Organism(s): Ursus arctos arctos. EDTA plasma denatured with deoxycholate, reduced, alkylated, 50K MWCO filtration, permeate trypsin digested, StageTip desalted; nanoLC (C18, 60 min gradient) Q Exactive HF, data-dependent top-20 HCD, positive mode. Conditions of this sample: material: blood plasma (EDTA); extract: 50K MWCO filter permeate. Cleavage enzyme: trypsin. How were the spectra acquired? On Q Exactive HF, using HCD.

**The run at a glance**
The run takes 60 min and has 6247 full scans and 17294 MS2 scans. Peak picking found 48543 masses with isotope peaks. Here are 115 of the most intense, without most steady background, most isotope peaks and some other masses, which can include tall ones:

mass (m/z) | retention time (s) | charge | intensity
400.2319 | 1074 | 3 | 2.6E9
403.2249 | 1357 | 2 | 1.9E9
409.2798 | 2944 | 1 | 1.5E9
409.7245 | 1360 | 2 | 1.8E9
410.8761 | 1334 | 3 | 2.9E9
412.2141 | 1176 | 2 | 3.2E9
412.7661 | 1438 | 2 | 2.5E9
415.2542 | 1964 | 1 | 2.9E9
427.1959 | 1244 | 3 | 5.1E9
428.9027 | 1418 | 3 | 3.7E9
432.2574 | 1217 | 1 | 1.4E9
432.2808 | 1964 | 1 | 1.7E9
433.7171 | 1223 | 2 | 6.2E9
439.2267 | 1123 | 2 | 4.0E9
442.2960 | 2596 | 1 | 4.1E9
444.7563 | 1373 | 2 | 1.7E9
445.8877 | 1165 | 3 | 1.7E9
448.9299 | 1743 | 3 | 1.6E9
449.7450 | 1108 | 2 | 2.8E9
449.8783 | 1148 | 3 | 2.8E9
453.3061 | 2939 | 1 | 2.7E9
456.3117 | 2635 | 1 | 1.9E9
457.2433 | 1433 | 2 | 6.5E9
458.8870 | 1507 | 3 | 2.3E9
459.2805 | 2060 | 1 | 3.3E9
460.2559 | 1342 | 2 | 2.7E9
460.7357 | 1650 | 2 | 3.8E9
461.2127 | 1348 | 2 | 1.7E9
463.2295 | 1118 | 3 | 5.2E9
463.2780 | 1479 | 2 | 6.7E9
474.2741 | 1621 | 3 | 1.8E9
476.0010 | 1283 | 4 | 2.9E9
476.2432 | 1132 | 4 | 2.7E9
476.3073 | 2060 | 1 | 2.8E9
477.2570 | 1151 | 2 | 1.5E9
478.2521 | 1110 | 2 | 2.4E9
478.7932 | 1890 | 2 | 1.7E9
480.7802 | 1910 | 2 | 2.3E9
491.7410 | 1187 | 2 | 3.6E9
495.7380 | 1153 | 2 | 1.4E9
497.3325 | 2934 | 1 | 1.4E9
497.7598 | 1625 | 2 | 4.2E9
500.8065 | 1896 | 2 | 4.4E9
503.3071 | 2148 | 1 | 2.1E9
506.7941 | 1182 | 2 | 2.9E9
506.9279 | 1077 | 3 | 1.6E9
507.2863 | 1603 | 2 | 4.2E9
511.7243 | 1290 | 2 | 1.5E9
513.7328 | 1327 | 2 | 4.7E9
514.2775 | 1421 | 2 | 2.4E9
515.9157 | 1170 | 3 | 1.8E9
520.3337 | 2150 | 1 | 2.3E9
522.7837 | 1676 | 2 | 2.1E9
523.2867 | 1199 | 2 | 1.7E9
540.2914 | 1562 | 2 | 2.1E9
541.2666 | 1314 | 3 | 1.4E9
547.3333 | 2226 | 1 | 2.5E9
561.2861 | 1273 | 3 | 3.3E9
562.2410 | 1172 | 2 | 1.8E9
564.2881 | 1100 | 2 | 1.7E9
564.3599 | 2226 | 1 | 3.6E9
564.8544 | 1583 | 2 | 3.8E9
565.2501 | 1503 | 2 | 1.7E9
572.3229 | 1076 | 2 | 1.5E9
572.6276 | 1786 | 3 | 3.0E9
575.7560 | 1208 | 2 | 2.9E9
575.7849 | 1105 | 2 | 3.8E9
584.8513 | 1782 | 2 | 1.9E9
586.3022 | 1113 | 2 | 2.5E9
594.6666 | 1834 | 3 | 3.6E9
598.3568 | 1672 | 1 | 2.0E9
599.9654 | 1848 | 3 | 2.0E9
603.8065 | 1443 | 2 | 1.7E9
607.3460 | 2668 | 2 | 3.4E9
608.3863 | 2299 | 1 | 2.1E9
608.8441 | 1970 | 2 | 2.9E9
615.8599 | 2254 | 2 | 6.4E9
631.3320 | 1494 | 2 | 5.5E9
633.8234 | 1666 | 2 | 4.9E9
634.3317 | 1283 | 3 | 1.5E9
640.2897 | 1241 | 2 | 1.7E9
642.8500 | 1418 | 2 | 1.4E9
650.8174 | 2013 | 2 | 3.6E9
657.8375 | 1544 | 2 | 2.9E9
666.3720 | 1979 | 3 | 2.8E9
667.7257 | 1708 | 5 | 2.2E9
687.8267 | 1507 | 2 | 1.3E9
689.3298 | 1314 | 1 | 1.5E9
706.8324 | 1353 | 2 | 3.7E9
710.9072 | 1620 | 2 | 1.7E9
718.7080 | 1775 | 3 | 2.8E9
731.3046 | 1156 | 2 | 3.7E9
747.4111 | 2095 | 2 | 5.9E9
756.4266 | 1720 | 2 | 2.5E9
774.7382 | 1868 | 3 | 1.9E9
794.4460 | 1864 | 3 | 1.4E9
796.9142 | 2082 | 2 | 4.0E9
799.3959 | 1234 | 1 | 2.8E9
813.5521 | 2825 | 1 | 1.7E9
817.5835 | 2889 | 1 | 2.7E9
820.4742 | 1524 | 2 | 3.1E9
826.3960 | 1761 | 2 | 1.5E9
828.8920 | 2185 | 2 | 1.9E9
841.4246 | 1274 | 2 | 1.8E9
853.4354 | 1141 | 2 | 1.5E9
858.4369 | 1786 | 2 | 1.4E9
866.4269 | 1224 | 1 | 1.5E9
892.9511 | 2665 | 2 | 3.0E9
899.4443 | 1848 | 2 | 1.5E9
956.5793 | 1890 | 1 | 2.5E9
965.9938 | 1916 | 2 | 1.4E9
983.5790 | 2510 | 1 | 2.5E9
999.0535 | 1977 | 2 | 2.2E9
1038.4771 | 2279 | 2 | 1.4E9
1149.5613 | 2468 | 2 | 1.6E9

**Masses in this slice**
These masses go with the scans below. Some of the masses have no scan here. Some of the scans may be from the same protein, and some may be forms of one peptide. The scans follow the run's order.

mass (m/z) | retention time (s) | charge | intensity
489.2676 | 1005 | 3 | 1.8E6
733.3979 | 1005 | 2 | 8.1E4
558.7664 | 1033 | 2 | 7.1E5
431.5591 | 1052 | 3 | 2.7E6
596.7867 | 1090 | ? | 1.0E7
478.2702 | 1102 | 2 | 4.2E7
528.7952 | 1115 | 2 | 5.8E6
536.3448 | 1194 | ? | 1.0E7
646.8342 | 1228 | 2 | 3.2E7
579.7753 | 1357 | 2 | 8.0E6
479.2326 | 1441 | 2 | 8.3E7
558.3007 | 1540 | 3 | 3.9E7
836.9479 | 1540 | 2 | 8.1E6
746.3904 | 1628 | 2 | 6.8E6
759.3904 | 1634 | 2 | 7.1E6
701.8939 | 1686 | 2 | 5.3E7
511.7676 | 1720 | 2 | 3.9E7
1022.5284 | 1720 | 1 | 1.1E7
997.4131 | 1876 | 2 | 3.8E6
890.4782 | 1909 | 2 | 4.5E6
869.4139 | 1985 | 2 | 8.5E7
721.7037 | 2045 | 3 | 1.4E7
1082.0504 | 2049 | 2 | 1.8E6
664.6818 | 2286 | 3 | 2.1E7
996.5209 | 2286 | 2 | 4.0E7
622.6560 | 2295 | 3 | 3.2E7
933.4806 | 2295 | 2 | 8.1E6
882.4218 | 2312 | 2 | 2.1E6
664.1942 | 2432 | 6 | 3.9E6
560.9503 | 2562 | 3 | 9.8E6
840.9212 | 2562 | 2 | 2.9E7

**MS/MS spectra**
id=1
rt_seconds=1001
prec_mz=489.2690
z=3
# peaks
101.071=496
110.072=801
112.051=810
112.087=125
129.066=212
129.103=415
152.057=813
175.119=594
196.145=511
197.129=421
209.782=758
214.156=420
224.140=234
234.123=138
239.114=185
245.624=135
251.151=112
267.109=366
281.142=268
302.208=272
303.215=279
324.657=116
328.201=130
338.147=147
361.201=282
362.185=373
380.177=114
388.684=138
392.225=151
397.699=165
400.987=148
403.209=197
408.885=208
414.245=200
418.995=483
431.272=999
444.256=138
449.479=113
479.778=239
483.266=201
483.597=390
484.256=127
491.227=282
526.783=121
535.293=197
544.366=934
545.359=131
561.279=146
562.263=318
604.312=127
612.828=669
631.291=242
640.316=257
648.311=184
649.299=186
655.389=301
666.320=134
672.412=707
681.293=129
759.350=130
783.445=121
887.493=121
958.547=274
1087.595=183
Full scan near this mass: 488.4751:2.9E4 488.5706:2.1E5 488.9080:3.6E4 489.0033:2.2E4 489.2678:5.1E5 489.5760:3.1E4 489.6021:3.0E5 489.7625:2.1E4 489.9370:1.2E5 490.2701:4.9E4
Potential peptides:
#1 QLHEASQQLQKR (prob. 99%)
Assignments: 101.071 -> a1 | 110.072 -> H immonium | 112.087 -> R-NH3 immonium | 175.119 -> y1 | 214.156 -> a2 | 224.140 -> b2-H2O | 239.114 -> int(HE-CO) | 245.624 -> b4-H2O^2 | 251.151 -> int(LH) | 267.109 -> int(HE) | 281.142 -> b5-H2O^2 | 303.215 -> y2 | 324.657 -> b6-H2O^2 | 328.201 -> y5-NH3^2 | 338.147 -> int(HEA) | 361.201 -> b3-H2O | 362.185 -> b3-NH3 | 388.684 -> b7-H2O^2 | 392.225 -> y6-NH3^2 | 397.699 -> b7^2 | 408.885 -> y10^3 | 414.245 -> y3-NH3 | 431.272 -> y3 | 444.256 -> y7^2 | 479.778 -> y8^2 | 483.266 -> p-H2O^3 | 483.597 -> p-NH3^3 | 491.227 -> b4-NH3 | 535.293 -> y9-H2O^2 | 544.366 -> y4 | 561.279 -> b5-H2O | 562.263 -> b5-NH3 | 604.312 -> y10-NH3^2 | 612.828 -> y10^2 | 648.311 -> b6-H2O | 649.299 -> b6-NH3 | 655.389 -> y5-NH3 | 666.320 -> b6 | 672.412 -> y5 | 783.445 -> y6-NH3 | 887.493 -> y7 | 958.547 -> y8 | 1087.595 -> y9

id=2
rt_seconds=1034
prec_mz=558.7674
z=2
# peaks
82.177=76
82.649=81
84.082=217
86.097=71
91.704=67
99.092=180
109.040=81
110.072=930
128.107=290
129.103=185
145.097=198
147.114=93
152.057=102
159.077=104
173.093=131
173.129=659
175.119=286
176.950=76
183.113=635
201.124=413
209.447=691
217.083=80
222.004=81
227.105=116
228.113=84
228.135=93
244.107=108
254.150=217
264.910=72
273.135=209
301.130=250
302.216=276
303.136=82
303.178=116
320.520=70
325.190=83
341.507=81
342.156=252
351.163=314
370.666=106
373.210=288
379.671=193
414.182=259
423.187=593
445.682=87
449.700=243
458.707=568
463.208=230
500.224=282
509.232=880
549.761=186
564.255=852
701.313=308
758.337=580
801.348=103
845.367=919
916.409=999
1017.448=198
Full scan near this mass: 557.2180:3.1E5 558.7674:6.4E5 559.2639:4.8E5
Potential peptides:
#1 VTASGHTC(cam)QR (prob. 99%)
Assignments: 110.072 -> H immonium | 145.097 -> int(TA-CO) | 159.077 -> int(AS) | 173.093 -> int(TA) | 173.129 -> a2 | 175.119 -> y1 | 183.113 -> b2-H2O | 201.124 -> b2 | 254.150 -> b3-H2O | 303.178 -> y2 | 342.156 -> y5-H2O^2 | 351.163 -> y5^2 | 370.666 -> y6-H2O^2 | 379.671 -> y6^2 | 414.182 -> y7-H2O^2 | 423.187 -> y7^2 | 449.700 -> y8-H2O^2 | 458.707 -> y8^2 | 463.208 -> y3 | 500.224 -> y9-H2O^2 | 509.232 -> y9^2 | 549.761 -> p-H2O^2 | 564.255 -> y4 | 701.313 -> y5 | 758.337 -> y6 | 845.367 -> y7 | 916.409 -> y8 | 1017.448 -> y9

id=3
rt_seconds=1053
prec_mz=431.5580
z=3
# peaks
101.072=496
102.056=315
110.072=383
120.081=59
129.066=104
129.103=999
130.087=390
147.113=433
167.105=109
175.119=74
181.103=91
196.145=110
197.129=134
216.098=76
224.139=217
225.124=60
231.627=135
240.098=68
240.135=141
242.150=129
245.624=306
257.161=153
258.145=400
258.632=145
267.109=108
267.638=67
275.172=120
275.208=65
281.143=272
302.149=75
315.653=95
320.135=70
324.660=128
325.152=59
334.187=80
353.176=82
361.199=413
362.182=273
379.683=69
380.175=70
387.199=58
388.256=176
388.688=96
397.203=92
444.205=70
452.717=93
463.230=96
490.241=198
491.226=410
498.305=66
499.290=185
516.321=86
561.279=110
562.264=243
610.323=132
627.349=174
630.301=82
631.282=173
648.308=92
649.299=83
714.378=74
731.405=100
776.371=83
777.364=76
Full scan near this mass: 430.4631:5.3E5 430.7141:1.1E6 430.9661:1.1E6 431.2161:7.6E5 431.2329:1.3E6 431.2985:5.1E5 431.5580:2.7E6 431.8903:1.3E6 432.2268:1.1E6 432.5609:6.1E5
Potential peptides:
#1 (pyro)-QLHEASQQLQK (prob. 99%)
Assignments: 101.072 -> Q immonium | 102.056 -> E immonium | 110.072 -> H immonium | 129.103 -> y1-H2O | 130.087 -> y1-NH3 | 147.113 -> y1 | 197.129 -> a2 | 216.098 -> int(SQ) | 225.124 -> b2 | 242.150 -> int(QL) | 257.161 -> y2-H2O | 258.145 -> y2-NH3 | 267.109 -> int(HE) | 275.172 -> y2 | 325.152 -> b6^2 | 334.187 -> a3 | 362.182 -> b3 | 380.175 -> b7-H2O^2 | 388.256 -> y3 | 444.205 -> b8-H2O^2 | 463.230 -> a4 | 491.226 -> b4 | 498.305 -> y4-H2O | 499.290 -> y4-NH3 | 562.264 -> b5 | 627.349 -> y5-NH3 | 631.282 -> b6-H2O | 649.299 -> b6 | 714.378 -> y6-NH3 | 731.405 -> y6

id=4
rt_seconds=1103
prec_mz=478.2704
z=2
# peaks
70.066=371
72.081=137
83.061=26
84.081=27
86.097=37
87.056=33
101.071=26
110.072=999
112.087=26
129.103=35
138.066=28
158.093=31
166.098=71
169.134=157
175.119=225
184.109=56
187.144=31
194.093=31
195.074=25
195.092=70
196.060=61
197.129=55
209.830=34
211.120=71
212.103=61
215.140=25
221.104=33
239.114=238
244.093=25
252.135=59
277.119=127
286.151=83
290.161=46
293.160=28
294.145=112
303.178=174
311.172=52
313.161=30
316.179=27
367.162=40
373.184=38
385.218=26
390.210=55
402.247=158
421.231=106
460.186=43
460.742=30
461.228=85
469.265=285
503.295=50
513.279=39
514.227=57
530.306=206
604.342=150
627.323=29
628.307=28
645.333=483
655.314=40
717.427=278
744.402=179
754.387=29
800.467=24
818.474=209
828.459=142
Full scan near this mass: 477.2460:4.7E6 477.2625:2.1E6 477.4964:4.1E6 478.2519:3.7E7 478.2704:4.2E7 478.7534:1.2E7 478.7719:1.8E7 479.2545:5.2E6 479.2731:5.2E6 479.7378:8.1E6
Potential peptides:
#1 HTLTISGAR (prob. 99%)
Assignments: 86.097 -> L/I immonium | 110.072 -> H immonium | 112.087 -> R-NH3 immonium | 158.093 -> y1-NH3 | 175.119 -> y1 | 187.144 -> int(TL-CO) | 197.129 -> int(TL-H2O) | 211.120 -> a2 | 215.140 -> int(TL) | 221.104 -> b2-H2O | 239.114 -> b2 | 286.151 -> y3-NH3 | 303.178 -> y3 | 373.184 -> y4-NH3 | 390.210 -> y4 | 469.265 -> p-H2O^2 | 503.295 -> y5 | 604.342 -> y6 | 717.427 -> y7 | 800.467 -> y8-H2O | 818.474 -> y8

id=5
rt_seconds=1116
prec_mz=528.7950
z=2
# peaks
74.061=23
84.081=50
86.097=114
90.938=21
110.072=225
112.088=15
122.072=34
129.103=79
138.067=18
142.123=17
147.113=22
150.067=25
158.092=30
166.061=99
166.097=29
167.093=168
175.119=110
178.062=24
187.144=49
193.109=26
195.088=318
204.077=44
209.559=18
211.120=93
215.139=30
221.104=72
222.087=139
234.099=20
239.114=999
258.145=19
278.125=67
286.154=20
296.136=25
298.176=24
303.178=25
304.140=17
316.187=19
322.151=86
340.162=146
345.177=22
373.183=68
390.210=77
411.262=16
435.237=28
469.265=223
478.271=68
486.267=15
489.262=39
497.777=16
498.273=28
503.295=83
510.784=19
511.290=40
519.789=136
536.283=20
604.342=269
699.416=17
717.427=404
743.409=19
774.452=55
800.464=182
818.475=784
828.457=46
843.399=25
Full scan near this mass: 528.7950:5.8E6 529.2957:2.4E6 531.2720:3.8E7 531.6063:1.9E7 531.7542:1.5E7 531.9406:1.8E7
Against scan 4, this peptide measures about 101.05 Da heavier. The peaks in common include that scan's y1, y3, y4, y5, y6, y7 and y8. Shifted by that mass: scan 4's b2 to 340.162 (b3 here).
Potential peptides:
#1 THTLTISGAR (prob. 99%)
Assignments: 74.061 -> a1 | 86.097 -> L/I immonium | 110.072 -> H immonium | 112.088 -> R-NH3 immonium | 158.092 -> y1-NH3 | 175.119 -> y1 | 187.144 -> int(TL-CO) | 211.120 -> a2 | 215.139 -> int(TL) | 221.104 -> b2-H2O | 239.114 -> b2 | 258.145 -> int(ISG) | 286.154 -> y3-NH3 | 298.176 -> int(TLT-H2O) | 303.178 -> y3 | 316.187 -> int(TLT) | 322.151 -> b3-H2O | 340.162 -> b3 | 373.183 -> y4-NH3 | 390.210 -> y4 | 435.237 -> b4-H2O | 469.265 -> y9-H2O^2 | 478.271 -> y9^2 | 486.267 -> y5-NH3 | 503.295 -> y5 | 519.789 -> p-H2O^2 | 536.283 -> b5-H2O | 604.342 -> y6 | 699.416 -> y7-H2O | 717.427 -> y7 | 800.464 -> y8-H2O | 818.475 -> y8

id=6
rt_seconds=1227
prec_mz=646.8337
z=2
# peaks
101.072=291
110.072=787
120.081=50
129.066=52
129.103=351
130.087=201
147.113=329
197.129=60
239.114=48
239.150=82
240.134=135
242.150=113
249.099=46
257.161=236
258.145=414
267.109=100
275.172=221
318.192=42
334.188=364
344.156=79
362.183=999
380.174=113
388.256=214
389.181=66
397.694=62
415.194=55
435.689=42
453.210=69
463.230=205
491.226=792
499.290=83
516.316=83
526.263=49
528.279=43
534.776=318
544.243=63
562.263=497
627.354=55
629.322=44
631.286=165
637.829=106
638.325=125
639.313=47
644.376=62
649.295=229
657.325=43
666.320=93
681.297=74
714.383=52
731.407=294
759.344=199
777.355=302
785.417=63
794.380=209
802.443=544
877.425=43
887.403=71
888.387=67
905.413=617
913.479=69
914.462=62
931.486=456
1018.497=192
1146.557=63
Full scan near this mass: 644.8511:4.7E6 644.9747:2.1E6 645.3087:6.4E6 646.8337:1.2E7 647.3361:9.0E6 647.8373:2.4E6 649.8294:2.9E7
Same neutral mass as scan 3, at another charge, but 3 min later. Shared peaks include that scan's b3, b4, b5, b6, y1, y2, y3 and y6.
Potential peptides:
#1 (pyro)-QLHEASQQLQK (prob. 99%)
Assignments: 101.072 -> Q immonium | 110.072 -> H immonium | 129.103 -> y1-H2O | 130.087 -> y1-NH3 | 147.113 -> y1 | 197.129 -> a2 | 239.114 -> int(HE-CO) | 242.150 -> int(QL) | 249.099 -> int(HE-H2O) | 257.161 -> y2-H2O | 258.145 -> y2-NH3 | 267.109 -> int(HE) | 275.172 -> y2 | 334.188 -> a3 | 344.156 -> int(SQQ) | 362.183 -> b3 | 380.174 -> b7-H2O^2 | 388.256 -> y3 | 389.181 -> b7^2 | 415.194 -> int(ASQQ) | 453.210 -> b8^2 | 463.230 -> a4 | 491.226 -> b4 | 499.290 -> y4-NH3 | 516.316 -> y4 | 526.263 -> y9-NH3^2 | 534.776 -> y9^2 | 562.263 -> b5 | 631.286 -> b6-H2O | 637.829 -> p-H2O^2 | 638.325 -> p-NH3^2 | 644.376 -> y5 | 649.295 -> b6 | 714.383 -> y6-NH3 | 731.407 -> y6 | 759.344 -> b7-H2O | 777.355 -> b7 | 785.417 -> y7-NH3 | 802.443 -> y7 | 887.403 -> b8-H2O | 888.387 -> b8-NH3 | 905.413 -> b8 | 913.479 -> y8-H2O | 914.462 -> y8-NH3 | 931.486 -> y8 | 1018.497 -> b9 | 1146.557 -> b10

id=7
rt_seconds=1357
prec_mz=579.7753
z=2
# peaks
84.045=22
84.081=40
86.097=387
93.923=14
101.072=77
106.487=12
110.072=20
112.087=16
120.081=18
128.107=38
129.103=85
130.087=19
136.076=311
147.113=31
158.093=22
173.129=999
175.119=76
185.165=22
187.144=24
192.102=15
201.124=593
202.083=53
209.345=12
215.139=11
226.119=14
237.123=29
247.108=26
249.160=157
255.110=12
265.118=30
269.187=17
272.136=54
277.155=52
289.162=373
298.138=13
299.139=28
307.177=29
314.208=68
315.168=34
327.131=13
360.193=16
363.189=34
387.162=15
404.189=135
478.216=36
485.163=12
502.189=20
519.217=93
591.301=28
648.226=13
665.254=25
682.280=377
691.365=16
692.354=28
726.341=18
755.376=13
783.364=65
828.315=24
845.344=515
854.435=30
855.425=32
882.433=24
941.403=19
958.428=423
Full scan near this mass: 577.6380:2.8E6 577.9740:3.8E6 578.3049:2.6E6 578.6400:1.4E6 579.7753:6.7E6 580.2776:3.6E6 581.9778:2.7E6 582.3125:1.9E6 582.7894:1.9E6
Potential peptides: no reliable match

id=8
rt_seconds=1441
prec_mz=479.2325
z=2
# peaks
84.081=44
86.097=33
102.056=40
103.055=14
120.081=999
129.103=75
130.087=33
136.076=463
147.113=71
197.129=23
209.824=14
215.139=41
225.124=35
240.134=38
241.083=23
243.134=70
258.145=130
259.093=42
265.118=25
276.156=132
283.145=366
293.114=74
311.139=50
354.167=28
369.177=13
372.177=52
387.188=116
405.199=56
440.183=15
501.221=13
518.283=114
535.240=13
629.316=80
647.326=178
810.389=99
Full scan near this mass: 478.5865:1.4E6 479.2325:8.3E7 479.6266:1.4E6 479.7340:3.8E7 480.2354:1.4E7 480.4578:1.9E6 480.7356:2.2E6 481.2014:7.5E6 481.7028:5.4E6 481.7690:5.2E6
Potential peptides:
#1 FYELEEK (prob. 99%)
Assignments: 84.081 -> K-NH3 immonium | 86.097 -> L/I immonium | 102.056 -> E immonium | 120.081 -> F immonium | 129.103 -> y1-H2O | 130.087 -> y1-NH3 | 136.076 -> Y immonium | 147.113 -> y1 | 215.139 -> int(EL-CO) | 225.124 -> int(EL-H2O) | 241.083 -> int(EE-H2O) | 243.134 -> int(EL) | 258.145 -> y2-H2O | 259.093 -> int(EE) | 265.118 -> int(YE-CO) | 276.156 -> y2 | 283.145 -> a2 | 293.114 -> int(YE) | 311.139 -> b2 | 354.167 -> int(ELE-H2O) | 372.177 -> int(ELE) | 387.188 -> y3-H2O | 405.199 -> y3 | 440.183 -> b3 | 501.221 -> int(ELEE) | 518.283 -> y4 | 535.240 -> int(YELE) | 629.316 -> y5-H2O | 647.326 -> y5 | 810.389 -> y6

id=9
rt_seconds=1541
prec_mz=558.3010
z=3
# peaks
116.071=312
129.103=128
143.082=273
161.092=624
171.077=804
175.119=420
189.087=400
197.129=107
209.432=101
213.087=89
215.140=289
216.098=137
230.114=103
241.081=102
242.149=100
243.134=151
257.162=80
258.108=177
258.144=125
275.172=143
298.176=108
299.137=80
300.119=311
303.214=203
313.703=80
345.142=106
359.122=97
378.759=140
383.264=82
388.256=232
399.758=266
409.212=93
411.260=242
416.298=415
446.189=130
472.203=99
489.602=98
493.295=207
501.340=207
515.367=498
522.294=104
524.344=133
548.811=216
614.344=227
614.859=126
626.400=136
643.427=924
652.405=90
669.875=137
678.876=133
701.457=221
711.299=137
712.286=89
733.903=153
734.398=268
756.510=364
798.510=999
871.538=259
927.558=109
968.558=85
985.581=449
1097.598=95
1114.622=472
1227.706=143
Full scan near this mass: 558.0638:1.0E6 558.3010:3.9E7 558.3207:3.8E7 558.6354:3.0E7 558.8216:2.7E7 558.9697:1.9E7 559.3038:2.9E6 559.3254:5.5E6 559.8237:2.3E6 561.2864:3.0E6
Potential peptides:
#1 TSQEIENDIQVLKR (prob. 99%)
Assignments: 161.092 -> a2 | 171.077 -> b2-H2O | 175.119 -> y1 | 189.087 -> b2 | 215.140 -> int(EI-CO) | 216.098 -> int(SQ) | 230.114 -> int(QE-CO) | 242.149 -> int(IQ) | 243.134 -> int(EI) | 258.108 -> int(QE) | 299.137 -> b3-H2O | 300.119 -> b3-NH3 | 303.214 -> y2 | 313.703 -> y5-NH3^2 | 345.142 -> int(SQE) | 359.122 -> int(END) | 378.759 -> y6^2 | 416.298 -> y3 | 446.189 -> b4 | 472.203 -> int(IEND) | 493.295 -> y8^2 | 515.367 -> y4 | 548.811 -> y9-H2O^2 | 626.400 -> y5-NH3 | 643.427 -> y5 | 669.875 -> y11-H2O^2 | 678.876 -> y11^2 | 733.903 -> y12-H2O^2 | 734.398 -> y12-NH3^2 | 756.510 -> y6 | 871.538 -> y7 | 968.558 -> y8-NH3 | 985.581 -> y8 | 1097.598 -> y9-NH3 | 1114.622 -> y9 | 1227.706 -> y10
Likely co-fragmented peptide: STEPSLLIQK, charge 2, m/z 558.32; its peaks: 275.172 -> y2 | 388.256 -> y3 | 501.340 -> y4 | 701.457 -> y6 | 798.510 -> y7 | 927.558 -> y8

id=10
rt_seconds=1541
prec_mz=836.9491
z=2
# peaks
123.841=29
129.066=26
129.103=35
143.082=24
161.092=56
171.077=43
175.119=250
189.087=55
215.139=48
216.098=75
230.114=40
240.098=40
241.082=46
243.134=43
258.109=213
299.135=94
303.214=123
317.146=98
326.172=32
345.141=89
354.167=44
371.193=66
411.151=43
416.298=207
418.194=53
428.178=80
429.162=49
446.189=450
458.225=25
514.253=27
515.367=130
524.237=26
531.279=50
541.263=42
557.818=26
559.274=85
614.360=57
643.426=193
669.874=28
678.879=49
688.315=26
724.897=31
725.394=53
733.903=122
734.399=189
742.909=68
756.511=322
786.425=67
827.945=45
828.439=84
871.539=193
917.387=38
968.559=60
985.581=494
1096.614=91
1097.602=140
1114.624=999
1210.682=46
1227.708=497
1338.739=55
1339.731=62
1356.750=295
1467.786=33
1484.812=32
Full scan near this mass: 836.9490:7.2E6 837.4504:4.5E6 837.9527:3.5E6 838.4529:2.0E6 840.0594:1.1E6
The same neutral mass as scan 9, at another charge and at about the same time. The peaks in common include that scan's y4, y5, y6, y7, y8, y9, y10 and y11^2.
Potential peptides:
#1 TSQEIENDIQVLKR (prob. 99%)
Assignments: 161.092 -> a2 | 171.077 -> b2-H2O | 175.119 -> y1 | 189.087 -> b2 | 215.139 -> int(EI-CO) | 216.098 -> int(SQ) | 230.114 -> int(QE-CO) | 240.098 -> int(QE-H2O) | 243.134 -> int(EI) | 258.109 -> int(QE) | 299.135 -> b3-H2O | 303.214 -> y2 | 317.146 -> b3 | 345.141 -> int(SQE) | 371.193 -> int(QEI) | 416.298 -> y3 | 418.194 -> a4 | 428.178 -> b4-H2O | 429.162 -> b4-NH3 | 446.189 -> b4 | 458.225 -> int(SQEI) | 515.367 -> y4 | 531.279 -> a5 | 541.263 -> b5-H2O | 557.818 -> y9^2 | 559.274 -> b5 | 614.360 -> y10^2 | 643.426 -> y5 | 669.874 -> y11-H2O^2 | 678.879 -> y11^2 | 688.315 -> b6 | 733.903 -> y12-H2O^2 | 734.399 -> y12-NH3^2 | 742.909 -> y12^2 | 756.511 -> y6 | 786.425 -> y13^2 | 827.945 -> p-H2O^2 | 828.439 -> p-NH3^2 | 871.539 -> y7 | 917.387 -> b8 | 968.559 -> y8-NH3 | 985.581 -> y8 | 1096.614 -> y9-H2O | 1097.602 -> y9-NH3 | 1114.624 -> y9 | 1210.682 -> y10-NH3 | 1227.708 -> y10 | 1338.739 -> y11-H2O | 1339.731 -> y11-NH3 | 1356.750 -> y11 | 1467.786 -> y12-NH3 | 1484.812 -> y12

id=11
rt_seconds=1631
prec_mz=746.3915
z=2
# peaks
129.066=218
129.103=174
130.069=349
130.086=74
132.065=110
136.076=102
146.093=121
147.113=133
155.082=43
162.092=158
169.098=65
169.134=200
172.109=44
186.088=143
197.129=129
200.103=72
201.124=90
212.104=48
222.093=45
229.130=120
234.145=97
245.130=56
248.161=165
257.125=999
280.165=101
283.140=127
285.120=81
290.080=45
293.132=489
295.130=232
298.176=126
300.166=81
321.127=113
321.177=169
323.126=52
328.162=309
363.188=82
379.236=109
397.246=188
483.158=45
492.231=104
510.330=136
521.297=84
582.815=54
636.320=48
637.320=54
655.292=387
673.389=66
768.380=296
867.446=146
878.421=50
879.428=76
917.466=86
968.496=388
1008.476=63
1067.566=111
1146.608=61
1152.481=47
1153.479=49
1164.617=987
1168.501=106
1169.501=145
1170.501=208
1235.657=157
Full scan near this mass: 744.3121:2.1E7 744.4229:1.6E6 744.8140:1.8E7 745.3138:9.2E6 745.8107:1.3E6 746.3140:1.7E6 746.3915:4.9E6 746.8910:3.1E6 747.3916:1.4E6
Potential peptides:
#1 AGQAPVTVIYKDTE (prob. 99%)
Assignments: 129.066 -> b2 | 136.076 -> Y immonium | 169.098 -> int(AP) | 169.134 -> int(PV-CO) | 172.109 -> int(QA-CO) | 186.088 -> int(GQ) | 197.129 -> int(PV) | 200.103 -> int(QA) | 201.124 -> int(VT) | 229.130 -> a3 | 257.125 -> b3 | 280.165 -> int(PVT-H2O) | 298.176 -> int(PVT) | 300.166 -> a4 | 328.162 -> b4 | 397.246 -> int(PVTV) | 492.231 -> y4 | 510.330 -> int(PVTVI) | 582.815 -> y10^2 | 655.292 -> y5 | 673.389 -> int(PVTVIY) | 768.380 -> y6 | 867.446 -> y7 | 968.496 -> y8 | 1067.566 -> y9 | 1146.608 -> y10-H2O | 1164.617 -> y10 | 1235.657 -> y11

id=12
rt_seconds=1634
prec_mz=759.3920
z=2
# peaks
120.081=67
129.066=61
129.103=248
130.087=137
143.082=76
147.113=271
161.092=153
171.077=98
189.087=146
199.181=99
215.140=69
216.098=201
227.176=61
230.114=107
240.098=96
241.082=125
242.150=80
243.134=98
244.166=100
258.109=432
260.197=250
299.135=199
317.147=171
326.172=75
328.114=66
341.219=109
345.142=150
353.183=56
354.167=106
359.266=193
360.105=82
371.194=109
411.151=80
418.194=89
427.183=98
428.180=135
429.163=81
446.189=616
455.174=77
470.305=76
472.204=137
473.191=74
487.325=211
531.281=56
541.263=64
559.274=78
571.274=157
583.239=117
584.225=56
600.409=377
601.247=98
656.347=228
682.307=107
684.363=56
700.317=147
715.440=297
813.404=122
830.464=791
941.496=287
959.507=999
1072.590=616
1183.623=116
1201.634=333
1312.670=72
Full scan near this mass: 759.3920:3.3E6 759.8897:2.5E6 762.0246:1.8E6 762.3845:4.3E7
Compared with scan 9, the neutral mass is about 155.11 Da lighter. The peaks in common include scan 9's b2 and b4. Shifted by that mass: that scan's y8 to 830.464 (y7 here), y9 to 959.507 (y8 here), y10 to 1072.590 (y9 here).
Potential peptides:
#1 TSQEIEN(deam)DIQVLK (prob. 99%)
Assignments: 129.103 -> y1-H2O | 130.087 -> y1-NH3 | 147.113 -> y1 | 161.092 -> a2 | 171.077 -> b2-H2O | 189.087 -> b2 | 215.140 -> int(EI-CO) | 216.098 -> int(SQ) | 230.114 -> int(QE-CO) | 240.098 -> int(QE-H2O) | 242.150 -> int(IQ) | 243.134 -> int(EI) | 258.109 -> int(QE) | 260.197 -> y2 | 299.135 -> b3-H2O | 317.147 -> b3 | 341.219 -> int(IQV) | 345.142 -> int(SQE) | 353.183 -> int(QEI-H2O) | 359.266 -> y3 | 360.105 -> int(EN(deam)D) | 371.194 -> int(QEI) | 418.194 -> a4 | 428.180 -> b4-H2O | 429.163 -> b4-NH3 | 446.189 -> b4 | 472.204 -> int(N(deam)DIQ) | 473.191 -> int(IEN(deam)D) | 487.325 -> y4 | 531.281 -> a5 | 541.263 -> b5-H2O | 559.274 -> b5 | 600.409 -> y5 | 656.347 -> y11-H2O^2 | 715.440 -> y6 | 830.464 -> y7 | 941.496 -> y8-H2O | 959.507 -> y8 | 1072.590 -> y9 | 1183.623 -> y10-H2O | 1201.634 -> y10 | 1312.670 -> y11-NH3

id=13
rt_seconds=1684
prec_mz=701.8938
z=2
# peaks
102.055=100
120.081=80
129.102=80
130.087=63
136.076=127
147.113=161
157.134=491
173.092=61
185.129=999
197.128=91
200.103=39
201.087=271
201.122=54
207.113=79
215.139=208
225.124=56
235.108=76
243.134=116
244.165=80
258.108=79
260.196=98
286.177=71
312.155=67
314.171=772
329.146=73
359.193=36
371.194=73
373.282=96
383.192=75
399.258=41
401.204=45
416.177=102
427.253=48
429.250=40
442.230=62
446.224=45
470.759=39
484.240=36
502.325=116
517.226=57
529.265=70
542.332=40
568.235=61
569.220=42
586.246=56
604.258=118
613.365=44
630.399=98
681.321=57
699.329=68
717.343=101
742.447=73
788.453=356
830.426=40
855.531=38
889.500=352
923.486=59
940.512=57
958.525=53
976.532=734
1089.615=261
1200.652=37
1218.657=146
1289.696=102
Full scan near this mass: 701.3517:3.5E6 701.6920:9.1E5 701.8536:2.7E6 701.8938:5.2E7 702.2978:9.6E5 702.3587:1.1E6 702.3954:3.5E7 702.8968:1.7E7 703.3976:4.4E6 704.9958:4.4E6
Potential peptides:
#1 IAELSTSAQEIIK (prob. 99%)
Assignments: 102.055 -> E immonium | 129.102 -> y1-H2O | 130.087 -> y1-NH3 | 147.113 -> y1 | 157.134 -> a2 | 173.092 -> int(AE-CO) | 185.129 -> b2 | 200.103 -> int(AQ) | 201.087 -> int(AE) | 201.122 -> int(LS) | 215.139 -> int(EL-CO) | 225.124 -> int(EL-H2O) | 243.134 -> int(EL) | 258.108 -> int(QE) | 260.196 -> y2 | 286.177 -> a3 | 314.171 -> b3 | 329.146 -> int(AQE) | 371.194 -> int(QEI) | 373.282 -> y3 | 399.258 -> a4 | 401.204 -> int(AELS) | 416.177 -> int(SAQE) | 427.253 -> b4 | 442.230 -> int(AQEI) | 502.325 -> y4 | 788.453 -> y7 | 889.500 -> y8 | 958.525 -> y9-H2O | 976.532 -> y9 | 1089.615 -> y10 | 1200.652 -> y11-H2O | 1218.657 -> y11 | 1289.696 -> y12

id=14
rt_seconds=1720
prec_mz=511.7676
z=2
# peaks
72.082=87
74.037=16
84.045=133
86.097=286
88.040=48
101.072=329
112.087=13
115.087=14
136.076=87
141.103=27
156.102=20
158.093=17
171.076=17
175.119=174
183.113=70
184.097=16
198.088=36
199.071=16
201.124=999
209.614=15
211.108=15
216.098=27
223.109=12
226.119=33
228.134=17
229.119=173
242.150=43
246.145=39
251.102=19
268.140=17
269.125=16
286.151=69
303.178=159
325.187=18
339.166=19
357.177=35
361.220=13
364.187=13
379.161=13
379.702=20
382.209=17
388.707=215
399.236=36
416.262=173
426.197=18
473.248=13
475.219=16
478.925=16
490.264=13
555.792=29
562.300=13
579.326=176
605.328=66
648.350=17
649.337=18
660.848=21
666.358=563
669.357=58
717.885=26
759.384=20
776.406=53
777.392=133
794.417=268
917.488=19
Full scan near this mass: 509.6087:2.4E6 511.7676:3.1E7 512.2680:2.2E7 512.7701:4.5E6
Potential peptides:
#1 DLQSYLQR (prob. 99%)
Assignments: 84.045 -> Q-NH3 immonium | 86.097 -> L/I immonium | 88.040 -> a1 | 101.072 -> Q immonium | 112.087 -> R-NH3 immonium | 136.076 -> Y immonium | 158.093 -> y1-NH3 | 175.119 -> y1 | 198.088 -> int(QS-H2O) | 201.124 -> a2 | 211.108 -> b2-H2O | 216.098 -> int(QS) | 223.109 -> int(SY-CO) | 229.119 -> b2 | 242.150 -> int(LQ) | 251.102 -> int(SY) | 286.151 -> y2-NH3 | 303.178 -> y2 | 339.166 -> b3-H2O | 357.177 -> b3 | 364.187 -> int(SYL) | 379.161 -> int(QSY) | 388.707 -> y6-H2O^2 | 399.236 -> y3-NH3 | 416.262 -> y3 | 426.197 -> b4-H2O | 562.300 -> y4-NH3 | 579.326 -> y4 | 648.350 -> y5-H2O | 649.337 -> y5-NH3 | 666.358 -> y5 | 776.406 -> y6-H2O | 777.392 -> y6-NH3 | 794.417 -> y6

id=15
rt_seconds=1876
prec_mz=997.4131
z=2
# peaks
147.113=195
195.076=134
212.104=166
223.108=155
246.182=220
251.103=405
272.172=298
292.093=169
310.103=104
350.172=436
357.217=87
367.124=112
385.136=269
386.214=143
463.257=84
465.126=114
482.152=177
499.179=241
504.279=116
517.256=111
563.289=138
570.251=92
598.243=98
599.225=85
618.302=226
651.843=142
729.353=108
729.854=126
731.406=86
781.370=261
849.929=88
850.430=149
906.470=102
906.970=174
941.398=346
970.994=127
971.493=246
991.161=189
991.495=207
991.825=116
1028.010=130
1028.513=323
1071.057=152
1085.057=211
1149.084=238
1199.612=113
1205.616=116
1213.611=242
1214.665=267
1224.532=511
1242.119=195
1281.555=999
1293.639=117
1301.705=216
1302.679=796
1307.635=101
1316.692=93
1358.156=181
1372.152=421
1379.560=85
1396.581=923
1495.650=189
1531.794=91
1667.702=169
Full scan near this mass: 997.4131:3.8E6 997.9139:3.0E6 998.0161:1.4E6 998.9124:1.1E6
Potential peptides:
#1 NPDGDVN(deam)GPWC(cam)YTMNPR (prob. 99%)
Assignments: 195.076 -> b2-NH3 | 212.104 -> b2 | 272.172 -> y2 | 310.103 -> b3-NH3 | 367.124 -> b4-NH3 | 385.136 -> int(PDGD) | 386.214 -> y3 | 482.152 -> b5-NH3 | 499.179 -> b5 | 517.256 -> y4 | 570.251 -> a6 | 598.243 -> b6 | 618.302 -> y5 | 781.370 -> y6 | 941.398 -> y7 | 1224.532 -> y9 | 1281.555 -> y10 | 1379.560 -> y11-NH3 | 1396.581 -> y11 | 1495.650 -> y12 | 1667.702 -> y14

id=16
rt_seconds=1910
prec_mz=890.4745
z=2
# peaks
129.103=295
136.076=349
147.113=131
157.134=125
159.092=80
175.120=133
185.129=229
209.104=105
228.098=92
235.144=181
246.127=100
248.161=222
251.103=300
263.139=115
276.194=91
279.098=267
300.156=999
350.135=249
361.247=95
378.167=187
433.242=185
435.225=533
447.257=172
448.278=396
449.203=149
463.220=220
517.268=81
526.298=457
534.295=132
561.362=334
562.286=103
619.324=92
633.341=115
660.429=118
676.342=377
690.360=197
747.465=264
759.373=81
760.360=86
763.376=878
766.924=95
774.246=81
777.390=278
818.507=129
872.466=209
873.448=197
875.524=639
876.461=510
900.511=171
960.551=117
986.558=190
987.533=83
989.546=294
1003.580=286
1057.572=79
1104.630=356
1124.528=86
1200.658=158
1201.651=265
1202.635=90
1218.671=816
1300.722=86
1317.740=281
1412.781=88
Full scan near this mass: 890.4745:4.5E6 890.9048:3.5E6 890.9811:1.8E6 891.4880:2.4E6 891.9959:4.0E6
Potential peptides:
#1 LADYVNTQGASVLSLTK (prob. 90%)
Assignments: 129.103 -> y1-H2O | 136.076 -> Y immonium | 147.113 -> y1 | 157.134 -> a2 | 185.129 -> b2 | 235.144 -> int(YV-CO) | 248.161 -> y2 | 251.103 -> int(DY-CO) | 263.139 -> int(YV) | 279.098 -> int(DY) | 300.156 -> b3 | 350.135 -> int(ADY) | 361.247 -> y3 | 378.167 -> int(DYV) | 435.225 -> a4 | 448.278 -> y4 | 449.203 -> int(ADYV) | 463.220 -> b4 | 534.295 -> a5 | 561.362 -> y5 | 562.286 -> b5 | 660.429 -> y6 | 747.465 -> y7 | 759.373 -> b7-H2O | 760.360 -> b7-NH3 | 818.507 -> y8 | 875.524 -> y9 | 986.558 -> y10-NH3 | 1003.580 -> y10 | 1104.630 -> y11 | 1200.658 -> y12-H2O | 1201.651 -> y12-NH3 | 1218.671 -> y12 | 1300.722 -> y13-NH3 | 1317.740 -> y13

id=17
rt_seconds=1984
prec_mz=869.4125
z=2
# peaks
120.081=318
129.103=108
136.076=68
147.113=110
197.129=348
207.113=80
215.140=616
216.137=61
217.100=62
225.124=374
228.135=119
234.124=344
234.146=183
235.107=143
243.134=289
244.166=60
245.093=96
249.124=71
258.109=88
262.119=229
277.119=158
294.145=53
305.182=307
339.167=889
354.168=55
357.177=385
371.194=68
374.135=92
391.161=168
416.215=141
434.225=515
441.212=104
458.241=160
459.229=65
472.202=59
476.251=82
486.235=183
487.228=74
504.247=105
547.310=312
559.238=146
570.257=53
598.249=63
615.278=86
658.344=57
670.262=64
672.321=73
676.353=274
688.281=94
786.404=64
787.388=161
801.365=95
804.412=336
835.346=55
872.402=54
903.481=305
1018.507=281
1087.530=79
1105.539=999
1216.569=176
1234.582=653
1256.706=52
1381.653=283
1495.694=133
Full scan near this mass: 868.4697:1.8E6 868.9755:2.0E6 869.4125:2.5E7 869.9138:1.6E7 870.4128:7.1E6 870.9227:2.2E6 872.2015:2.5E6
Potential peptides:
#1 ELNFESDVQEIEASK (prob. 99%)
Assignments: 120.081 -> F immonium | 129.103 -> y1-H2O | 147.113 -> y1 | 215.140 -> a2 | 216.137 -> y2-H2O | 225.124 -> b2-H2O | 228.135 -> int(LN) | 234.124 -> int(NF-CO) | 234.146 -> y2 | 243.134 -> b2 | 249.124 -> int(FE-CO) | 258.109 -> int(QE) | 262.119 -> int(NF) | 277.119 -> int(FE) | 305.182 -> y3 | 339.167 -> b3-H2O | 357.177 -> b3 | 371.194 -> int(QEI) | 391.161 -> int(NFE) | 416.215 -> y4-H2O | 434.225 -> y4 | 472.202 -> int(DVQE) | 476.251 -> a4 | 486.235 -> b4-H2O | 504.247 -> b4 | 547.310 -> y5 | 615.278 -> b5-H2O | 658.344 -> y6-H2O | 676.353 -> y6 | 786.404 -> y7-H2O | 787.388 -> y7-NH3 | 804.412 -> y7 | 835.346 -> b7 | 903.481 -> y8 | 1018.507 -> y9 | 1087.530 -> y10-H2O | 1105.539 -> y10 | 1216.569 -> y11-H2O | 1234.582 -> y11 | 1381.653 -> y12 | 1495.694 -> y13

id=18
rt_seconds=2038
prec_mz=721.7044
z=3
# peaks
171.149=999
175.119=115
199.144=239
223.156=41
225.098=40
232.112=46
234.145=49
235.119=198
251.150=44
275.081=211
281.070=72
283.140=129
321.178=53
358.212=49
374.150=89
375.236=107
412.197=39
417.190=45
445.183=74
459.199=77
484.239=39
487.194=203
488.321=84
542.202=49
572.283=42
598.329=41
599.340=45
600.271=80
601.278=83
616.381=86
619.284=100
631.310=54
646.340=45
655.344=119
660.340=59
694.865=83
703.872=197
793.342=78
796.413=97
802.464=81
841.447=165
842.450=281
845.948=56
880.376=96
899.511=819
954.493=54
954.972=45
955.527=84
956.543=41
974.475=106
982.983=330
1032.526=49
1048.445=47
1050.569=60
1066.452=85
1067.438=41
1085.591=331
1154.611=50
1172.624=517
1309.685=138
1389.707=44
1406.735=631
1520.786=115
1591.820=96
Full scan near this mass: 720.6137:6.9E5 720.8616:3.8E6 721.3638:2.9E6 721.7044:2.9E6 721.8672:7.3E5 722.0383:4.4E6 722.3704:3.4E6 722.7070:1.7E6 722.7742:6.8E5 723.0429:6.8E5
Potential peptides:
#1 VVGGC(cam)VANPHSWPWQISLR (prob. 99%)
Assignments: 171.149 -> a2 | 175.119 -> y1 | 199.144 -> b2 | 225.098 -> int(HS) | 235.119 -> int(PH) | 275.081 -> int(GGC(cam)) | 283.140 -> int(ANP) | 358.212 -> y3-NH3 | 374.150 -> int(VGGC(cam)) | 375.236 -> y3 | 412.197 -> int(PWQ) | 488.321 -> y4 | 572.283 -> b6 | 616.381 -> y5 | 646.340 -> y10-H2O^2 | 655.344 -> y10^2 | 694.865 -> y11-H2O^2 | 703.872 -> y11^2 | 796.413 -> y13^2 | 802.464 -> y6 | 845.948 -> y14^2 | 899.511 -> y7 | 974.475 -> y17-NH3^2 | 982.983 -> y17^2 | 1032.526 -> y18^2 | 1085.591 -> y8 | 1154.611 -> y9-H2O | 1172.624 -> y9 | 1309.685 -> y10 | 1389.707 -> y11-NH3 | 1406.735 -> y11 | 1520.786 -> y12 | 1591.820 -> y13

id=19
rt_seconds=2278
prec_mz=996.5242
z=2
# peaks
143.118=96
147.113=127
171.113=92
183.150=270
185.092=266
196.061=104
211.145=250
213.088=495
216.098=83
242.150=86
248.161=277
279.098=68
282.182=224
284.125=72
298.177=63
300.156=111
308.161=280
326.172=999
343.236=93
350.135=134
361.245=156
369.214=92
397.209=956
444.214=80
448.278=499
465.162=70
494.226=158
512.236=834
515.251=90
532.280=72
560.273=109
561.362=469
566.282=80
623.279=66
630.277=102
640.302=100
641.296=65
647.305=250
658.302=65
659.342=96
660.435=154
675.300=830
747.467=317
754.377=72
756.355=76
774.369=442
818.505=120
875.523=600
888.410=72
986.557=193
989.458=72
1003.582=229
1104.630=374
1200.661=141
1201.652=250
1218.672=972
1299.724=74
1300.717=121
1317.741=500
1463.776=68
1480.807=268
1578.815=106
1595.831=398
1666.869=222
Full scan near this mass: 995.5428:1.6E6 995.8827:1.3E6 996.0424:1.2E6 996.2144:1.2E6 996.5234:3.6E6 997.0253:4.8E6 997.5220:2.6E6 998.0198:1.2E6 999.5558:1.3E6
Relative to scan 16, the neutral mass is about 212.10 Da heavier. Recurring here: that scan's y6, y7, y8, y9, y10, y11, y12 and y13. Shifted by that mass: scan 16's b5 to 774.369 (b7 here).
Potential peptides:
#1 DPLADYVNTQGASVLSLTK (prob. 99%)
Assignments: 147.113 -> y1 | 183.150 -> int(PL-CO) | 185.092 -> a2 | 211.145 -> int(PL) | 213.088 -> b2 | 216.098 -> int(NT) | 248.161 -> y2 | 279.098 -> int(DY) | 282.182 -> int(PLA) | 298.177 -> a3 | 300.156 -> int(LAD) | 308.161 -> b3-H2O | 326.172 -> b3 | 343.236 -> y3-H2O | 350.135 -> int(ADY) | 361.245 -> y3 | 369.214 -> a4 | 397.209 -> b4 | 448.278 -> y4 | 494.226 -> b5-H2O | 512.236 -> b5 | 560.273 -> int(PLADY) | 561.362 -> y5 | 647.305 -> a6 | 659.342 -> int(PLADYV) | 660.435 -> y6 | 675.300 -> b6 | 747.467 -> y7 | 756.355 -> b7-H2O | 774.369 -> b7 | 818.505 -> y8 | 875.523 -> y9 | 888.410 -> b8 | 986.557 -> y10-NH3 | 989.458 -> b9 | 1003.582 -> y10 | 1104.630 -> y11 | 1200.661 -> y12-H2O | 1201.652 -> y12-NH3 | 1218.672 -> y12 | 1299.724 -> y13-H2O | 1300.717 -> y13-NH3 | 1317.741 -> y13 | 1463.776 -> y14-NH3 | 1480.807 -> y14 | 1578.815 -> y15-NH3 | 1595.831 -> y15 | 1666.869 -> y16

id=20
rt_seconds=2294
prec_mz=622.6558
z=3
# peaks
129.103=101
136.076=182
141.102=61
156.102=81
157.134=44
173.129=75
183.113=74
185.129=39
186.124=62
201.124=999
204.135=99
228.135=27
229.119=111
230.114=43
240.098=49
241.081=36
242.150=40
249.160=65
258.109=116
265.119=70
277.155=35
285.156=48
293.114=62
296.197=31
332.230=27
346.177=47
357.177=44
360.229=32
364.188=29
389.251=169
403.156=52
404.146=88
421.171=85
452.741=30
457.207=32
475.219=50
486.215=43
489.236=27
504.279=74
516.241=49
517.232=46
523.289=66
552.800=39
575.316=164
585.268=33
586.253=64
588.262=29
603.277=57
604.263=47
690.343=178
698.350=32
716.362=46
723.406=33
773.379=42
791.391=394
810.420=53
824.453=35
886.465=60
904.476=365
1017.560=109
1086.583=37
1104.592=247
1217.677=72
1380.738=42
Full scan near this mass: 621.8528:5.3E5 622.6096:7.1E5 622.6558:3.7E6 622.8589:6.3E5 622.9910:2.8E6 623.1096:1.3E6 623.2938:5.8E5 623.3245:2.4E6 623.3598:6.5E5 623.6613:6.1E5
Potential peptides:
#1 DIQEYLSILTDADGKGK (prob. 99%)
Assignments: 129.103 -> y1-H2O | 136.076 -> Y immonium | 186.124 -> y2-H2O | 201.124 -> a2 | 204.135 -> y2 | 229.119 -> b2 | 230.114 -> int(QE-CO) | 240.098 -> int(QE-H2O) | 242.150 -> int(IQ) | 249.160 -> int(YL-CO) | 258.109 -> int(QE) | 265.119 -> int(EY-CO) | 277.155 -> int(YL) | 293.114 -> int(EY) | 332.230 -> y3 | 346.177 -> int(YLS-H2O) | 357.177 -> b3 | 364.188 -> int(YLS) | 389.251 -> y4 | 421.171 -> int(QEY) | 452.741 -> y9^2 | 504.279 -> y5 | 552.800 -> y11^2 | 575.316 -> y6 | 690.343 -> y7 | 773.379 -> y8-H2O | 791.391 -> y8 | 810.420 -> y15-H2O^2 | 886.465 -> y9-H2O | 904.476 -> y9 | 1017.560 -> y10 | 1086.583 -> y11-H2O | 1104.592 -> y11 | 1217.677 -> y12 | 1380.738 -> y13

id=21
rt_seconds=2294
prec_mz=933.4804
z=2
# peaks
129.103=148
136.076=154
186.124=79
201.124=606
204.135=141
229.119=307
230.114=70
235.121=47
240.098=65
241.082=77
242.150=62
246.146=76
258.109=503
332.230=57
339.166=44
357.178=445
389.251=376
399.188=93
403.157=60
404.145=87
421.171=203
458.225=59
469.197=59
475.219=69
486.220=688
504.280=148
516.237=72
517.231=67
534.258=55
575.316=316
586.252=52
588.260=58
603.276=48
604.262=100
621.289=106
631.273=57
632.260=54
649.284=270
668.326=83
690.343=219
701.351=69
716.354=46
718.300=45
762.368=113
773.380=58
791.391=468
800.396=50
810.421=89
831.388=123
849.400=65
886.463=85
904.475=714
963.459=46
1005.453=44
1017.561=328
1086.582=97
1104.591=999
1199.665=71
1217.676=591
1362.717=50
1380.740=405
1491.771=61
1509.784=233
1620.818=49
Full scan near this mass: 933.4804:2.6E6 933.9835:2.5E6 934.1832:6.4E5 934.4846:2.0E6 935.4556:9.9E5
The same neutral mass as scan 20, in a different charge state and at about the same time. Recurring here: scan 20's y6, y7, y8, y9, y10, y11, y12 and y13.
Potential peptides:
#1 DIQEYLSILTDADGKGK (prob. 99%)
Assignments: 129.103 -> y1-H2O | 136.076 -> Y immonium | 186.124 -> y2-H2O | 201.124 -> a2 | 204.135 -> y2 | 229.119 -> b2 | 230.114 -> int(QE-CO) | 240.098 -> int(QE-H2O) | 242.150 -> int(IQ) | 258.109 -> int(QE) | 332.230 -> y3 | 339.166 -> b3-H2O | 357.178 -> b3 | 389.251 -> y4 | 421.171 -> int(QEY) | 458.225 -> a4 | 469.197 -> b4-NH3 | 486.220 -> b4 | 504.280 -> y5 | 534.258 -> int(IQEY) | 575.316 -> y6 | 621.289 -> a5 | 631.273 -> b5-H2O | 632.260 -> b5-NH3 | 649.284 -> b5 | 690.343 -> y7 | 762.368 -> b6 | 773.380 -> y8-H2O | 791.391 -> y8 | 810.421 -> y15-H2O^2 | 831.388 -> b7-H2O | 849.400 -> b7 | 886.463 -> y9-H2O | 904.475 -> y9 | 1017.561 -> y10 | 1086.582 -> y11-H2O | 1104.591 -> y11 | 1199.665 -> y12-H2O | 1217.676 -> y12 | 1362.717 -> y13-H2O | 1380.740 -> y13 | 1491.771 -> y14-H2O | 1509.784 -> y14 | 1620.818 -> y15-NH3

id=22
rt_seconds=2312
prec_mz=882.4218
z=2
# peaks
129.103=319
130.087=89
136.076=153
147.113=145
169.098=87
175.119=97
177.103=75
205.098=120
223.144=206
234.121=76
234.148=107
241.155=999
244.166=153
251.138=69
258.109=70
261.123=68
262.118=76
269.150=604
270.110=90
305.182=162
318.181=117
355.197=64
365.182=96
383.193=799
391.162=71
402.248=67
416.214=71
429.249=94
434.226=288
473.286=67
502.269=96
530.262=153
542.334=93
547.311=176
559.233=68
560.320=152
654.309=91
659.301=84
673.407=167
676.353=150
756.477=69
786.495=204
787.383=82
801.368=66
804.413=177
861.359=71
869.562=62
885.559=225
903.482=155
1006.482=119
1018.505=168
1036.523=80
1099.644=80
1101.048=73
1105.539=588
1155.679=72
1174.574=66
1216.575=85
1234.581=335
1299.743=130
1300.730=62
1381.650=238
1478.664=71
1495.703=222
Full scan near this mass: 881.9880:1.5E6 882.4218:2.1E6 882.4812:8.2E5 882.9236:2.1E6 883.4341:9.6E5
Relative to scan 17, the neutral mass is about 26.02 Da heavier. Shared peaks include that scan's y6, y7, y8, y9, y10, y11, y12 and y13. Shifted by that mass: that scan's b2 to 269.150, b3 to 383.193, b4 to 530.262, b7 to 861.359.
Potential peptides:
#1 (+26)-ELNFESDVQEIEASK (prob. 90%)
Assignments: 129.103 -> y1-H2O | 130.087 -> y1-NH3 | 147.113 -> y1 | 234.148 -> y2 | 241.155 -> a2 | 251.138 -> b2-H2O | 258.109 -> int(QE) | 262.118 -> int(NF) | 269.150 -> b2 | 305.182 -> y3 | 355.197 -> a3 | 365.182 -> b3-H2O | 383.193 -> b3 | 391.162 -> int(NFE) | 416.214 -> y4-H2O | 434.226 -> y4 | 502.269 -> a4 | 530.262 -> b4 | 547.311 -> y5 | 659.301 -> b5 | 676.353 -> y6 | 787.383 -> y7-NH3 | 804.413 -> y7 | 861.359 -> b7 | 903.482 -> y8 | 1018.505 -> y9 | 1105.539 -> y10 | 1216.575 -> y11-H2O | 1234.581 -> y11 | 1381.650 -> y12 | 1478.664 -> y13-NH3 | 1495.703 -> y13

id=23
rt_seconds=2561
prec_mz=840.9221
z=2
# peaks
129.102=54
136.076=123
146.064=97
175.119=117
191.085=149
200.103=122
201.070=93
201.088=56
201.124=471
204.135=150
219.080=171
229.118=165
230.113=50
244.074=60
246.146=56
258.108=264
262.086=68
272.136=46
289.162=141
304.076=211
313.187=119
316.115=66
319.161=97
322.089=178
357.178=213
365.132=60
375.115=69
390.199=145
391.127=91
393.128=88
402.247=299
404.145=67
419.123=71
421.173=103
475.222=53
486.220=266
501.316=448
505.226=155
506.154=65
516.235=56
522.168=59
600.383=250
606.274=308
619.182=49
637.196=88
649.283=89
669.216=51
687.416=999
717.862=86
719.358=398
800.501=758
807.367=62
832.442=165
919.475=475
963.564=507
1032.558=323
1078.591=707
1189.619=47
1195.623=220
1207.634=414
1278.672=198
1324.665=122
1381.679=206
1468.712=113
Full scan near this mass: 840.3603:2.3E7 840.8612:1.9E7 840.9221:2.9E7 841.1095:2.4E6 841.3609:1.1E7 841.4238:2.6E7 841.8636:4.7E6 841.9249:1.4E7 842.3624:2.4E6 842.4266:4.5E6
Relative to scan 20, this peptide measures about 185.12 Da lighter. Recurring here: scan 20's b2, b3 and y2. Moved by the same mass: scan 20's y5 to 319.161 (y3 here), y6 to 390.199 (y4 here), y7 to 505.226 (y5 here), y8 to 606.274 (y6 here), y9 to 719.358 (y7 here).
Potential peptides:
#1 DIQEYLSILTDADGK (prob. 99%)
Assignments: 129.102 -> y1-H2O | 136.076 -> Y immonium | 201.124 -> a2 | 204.135 -> y2 | 229.118 -> b2 | 319.161 -> y3 | 357.178 -> b3 | 390.199 -> y4 | 421.173 -> int(QEY) | 486.220 -> b4 | 505.226 -> y5 | 606.274 -> y6 | 649.283 -> b5 | 717.862 -> y13-H2O^2 | 719.358 -> y7 | 832.442 -> y8 | 919.475 -> y9 | 1032.558 -> y10 | 1195.623 -> y11 | 1324.665 -> y12

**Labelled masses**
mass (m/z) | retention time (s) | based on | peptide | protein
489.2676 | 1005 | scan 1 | QLHEASQQLQKR | APOB
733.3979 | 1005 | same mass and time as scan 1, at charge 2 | QLHEASQQLQKR | APOB
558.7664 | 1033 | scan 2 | VTASGHTC(cam)QR | PLG
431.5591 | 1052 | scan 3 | (pyro)-QLHEASQQLQK | APOB
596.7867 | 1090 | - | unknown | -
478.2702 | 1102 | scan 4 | HTLTISGAR | Ig-like domain-containing protein (A0A452SXG8)
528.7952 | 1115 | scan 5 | THTLTISGAR | Ig-like domain-containing protein (A0A452SXG8)
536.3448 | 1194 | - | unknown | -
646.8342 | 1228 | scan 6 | (pyro)-QLHEASQQLQK | APOB
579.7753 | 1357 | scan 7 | unknown | -
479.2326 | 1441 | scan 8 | FYELEEK | APOB
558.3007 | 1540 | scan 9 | TSQEIENDIQVLKR | APOB
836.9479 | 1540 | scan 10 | TSQEIENDIQVLKR | APOB
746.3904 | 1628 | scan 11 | AGQAPVTVIYKDTE | Ig-like domain-containing protein (A0A452SXG8)
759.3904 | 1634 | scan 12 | TSQEIEN(deam)DIQVLK | APOB
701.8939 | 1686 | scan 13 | IAELSTSAQEIIK | APOB
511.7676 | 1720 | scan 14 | DLQSYLQR | APOB
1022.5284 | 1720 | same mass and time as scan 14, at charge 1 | DLQSYLQR | APOB
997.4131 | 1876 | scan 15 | NPDGDVN(deam)GPWC(cam)YTMNPR | PLG
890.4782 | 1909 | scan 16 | LADYVNTQGASVLSLTK | PLG
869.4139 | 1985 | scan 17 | ELNFESDVQEIEASK | PLG
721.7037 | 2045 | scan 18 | VVGGC(cam)VANPHSWPWQISLR | PLG
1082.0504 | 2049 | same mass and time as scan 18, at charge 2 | VVGGC(cam)VANPHSWPWQISLR | PLG
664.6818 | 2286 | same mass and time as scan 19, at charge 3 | DPLADYVNTQGASVLSLTK | PLG
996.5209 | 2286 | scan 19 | DPLADYVNTQGASVLSLTK | PLG
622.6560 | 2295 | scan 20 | DIQEYLSILTDADGKGK | APOB
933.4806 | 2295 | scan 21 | DIQEYLSILTDADGKGK | APOB
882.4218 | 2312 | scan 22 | (+26)-ELNFESDVQEIEASK | PLG
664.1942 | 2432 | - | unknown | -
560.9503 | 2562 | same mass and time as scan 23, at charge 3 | DIQEYLSILTDADGK | APOB
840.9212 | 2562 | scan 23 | DIQEYLSILTDADGK | APOB

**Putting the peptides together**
- Scans 1, 3, 6, 8, 9, 10, 12, 13, 14, 20, 21 and 23: 9 peptides of Apolipoprotein B-100 (APOB, A0A8M1F8I6, Ursus maritimus). These scans cover residues 4178-4199, 4242-4253, 4276-4282, 4323-4339 and 4342-4354 of its 4441 residues.
- Scans 2, 15, 16, 17, 18, 19 and 22: 6 peptides of Plasminogen (PLG, A0A384BVT0, Ursus maritimus). These scans cover residues 20-38, 289-298, 535-551, 583-601 and 644-658 of its 812 residues.
- Scans 4, 5 and 11: 3 peptides of Ig-like domain-containing protein (A0A452SXG8, Ursus maritimus). These scans cover residues 58-71 and 88-97 of its 194 residues.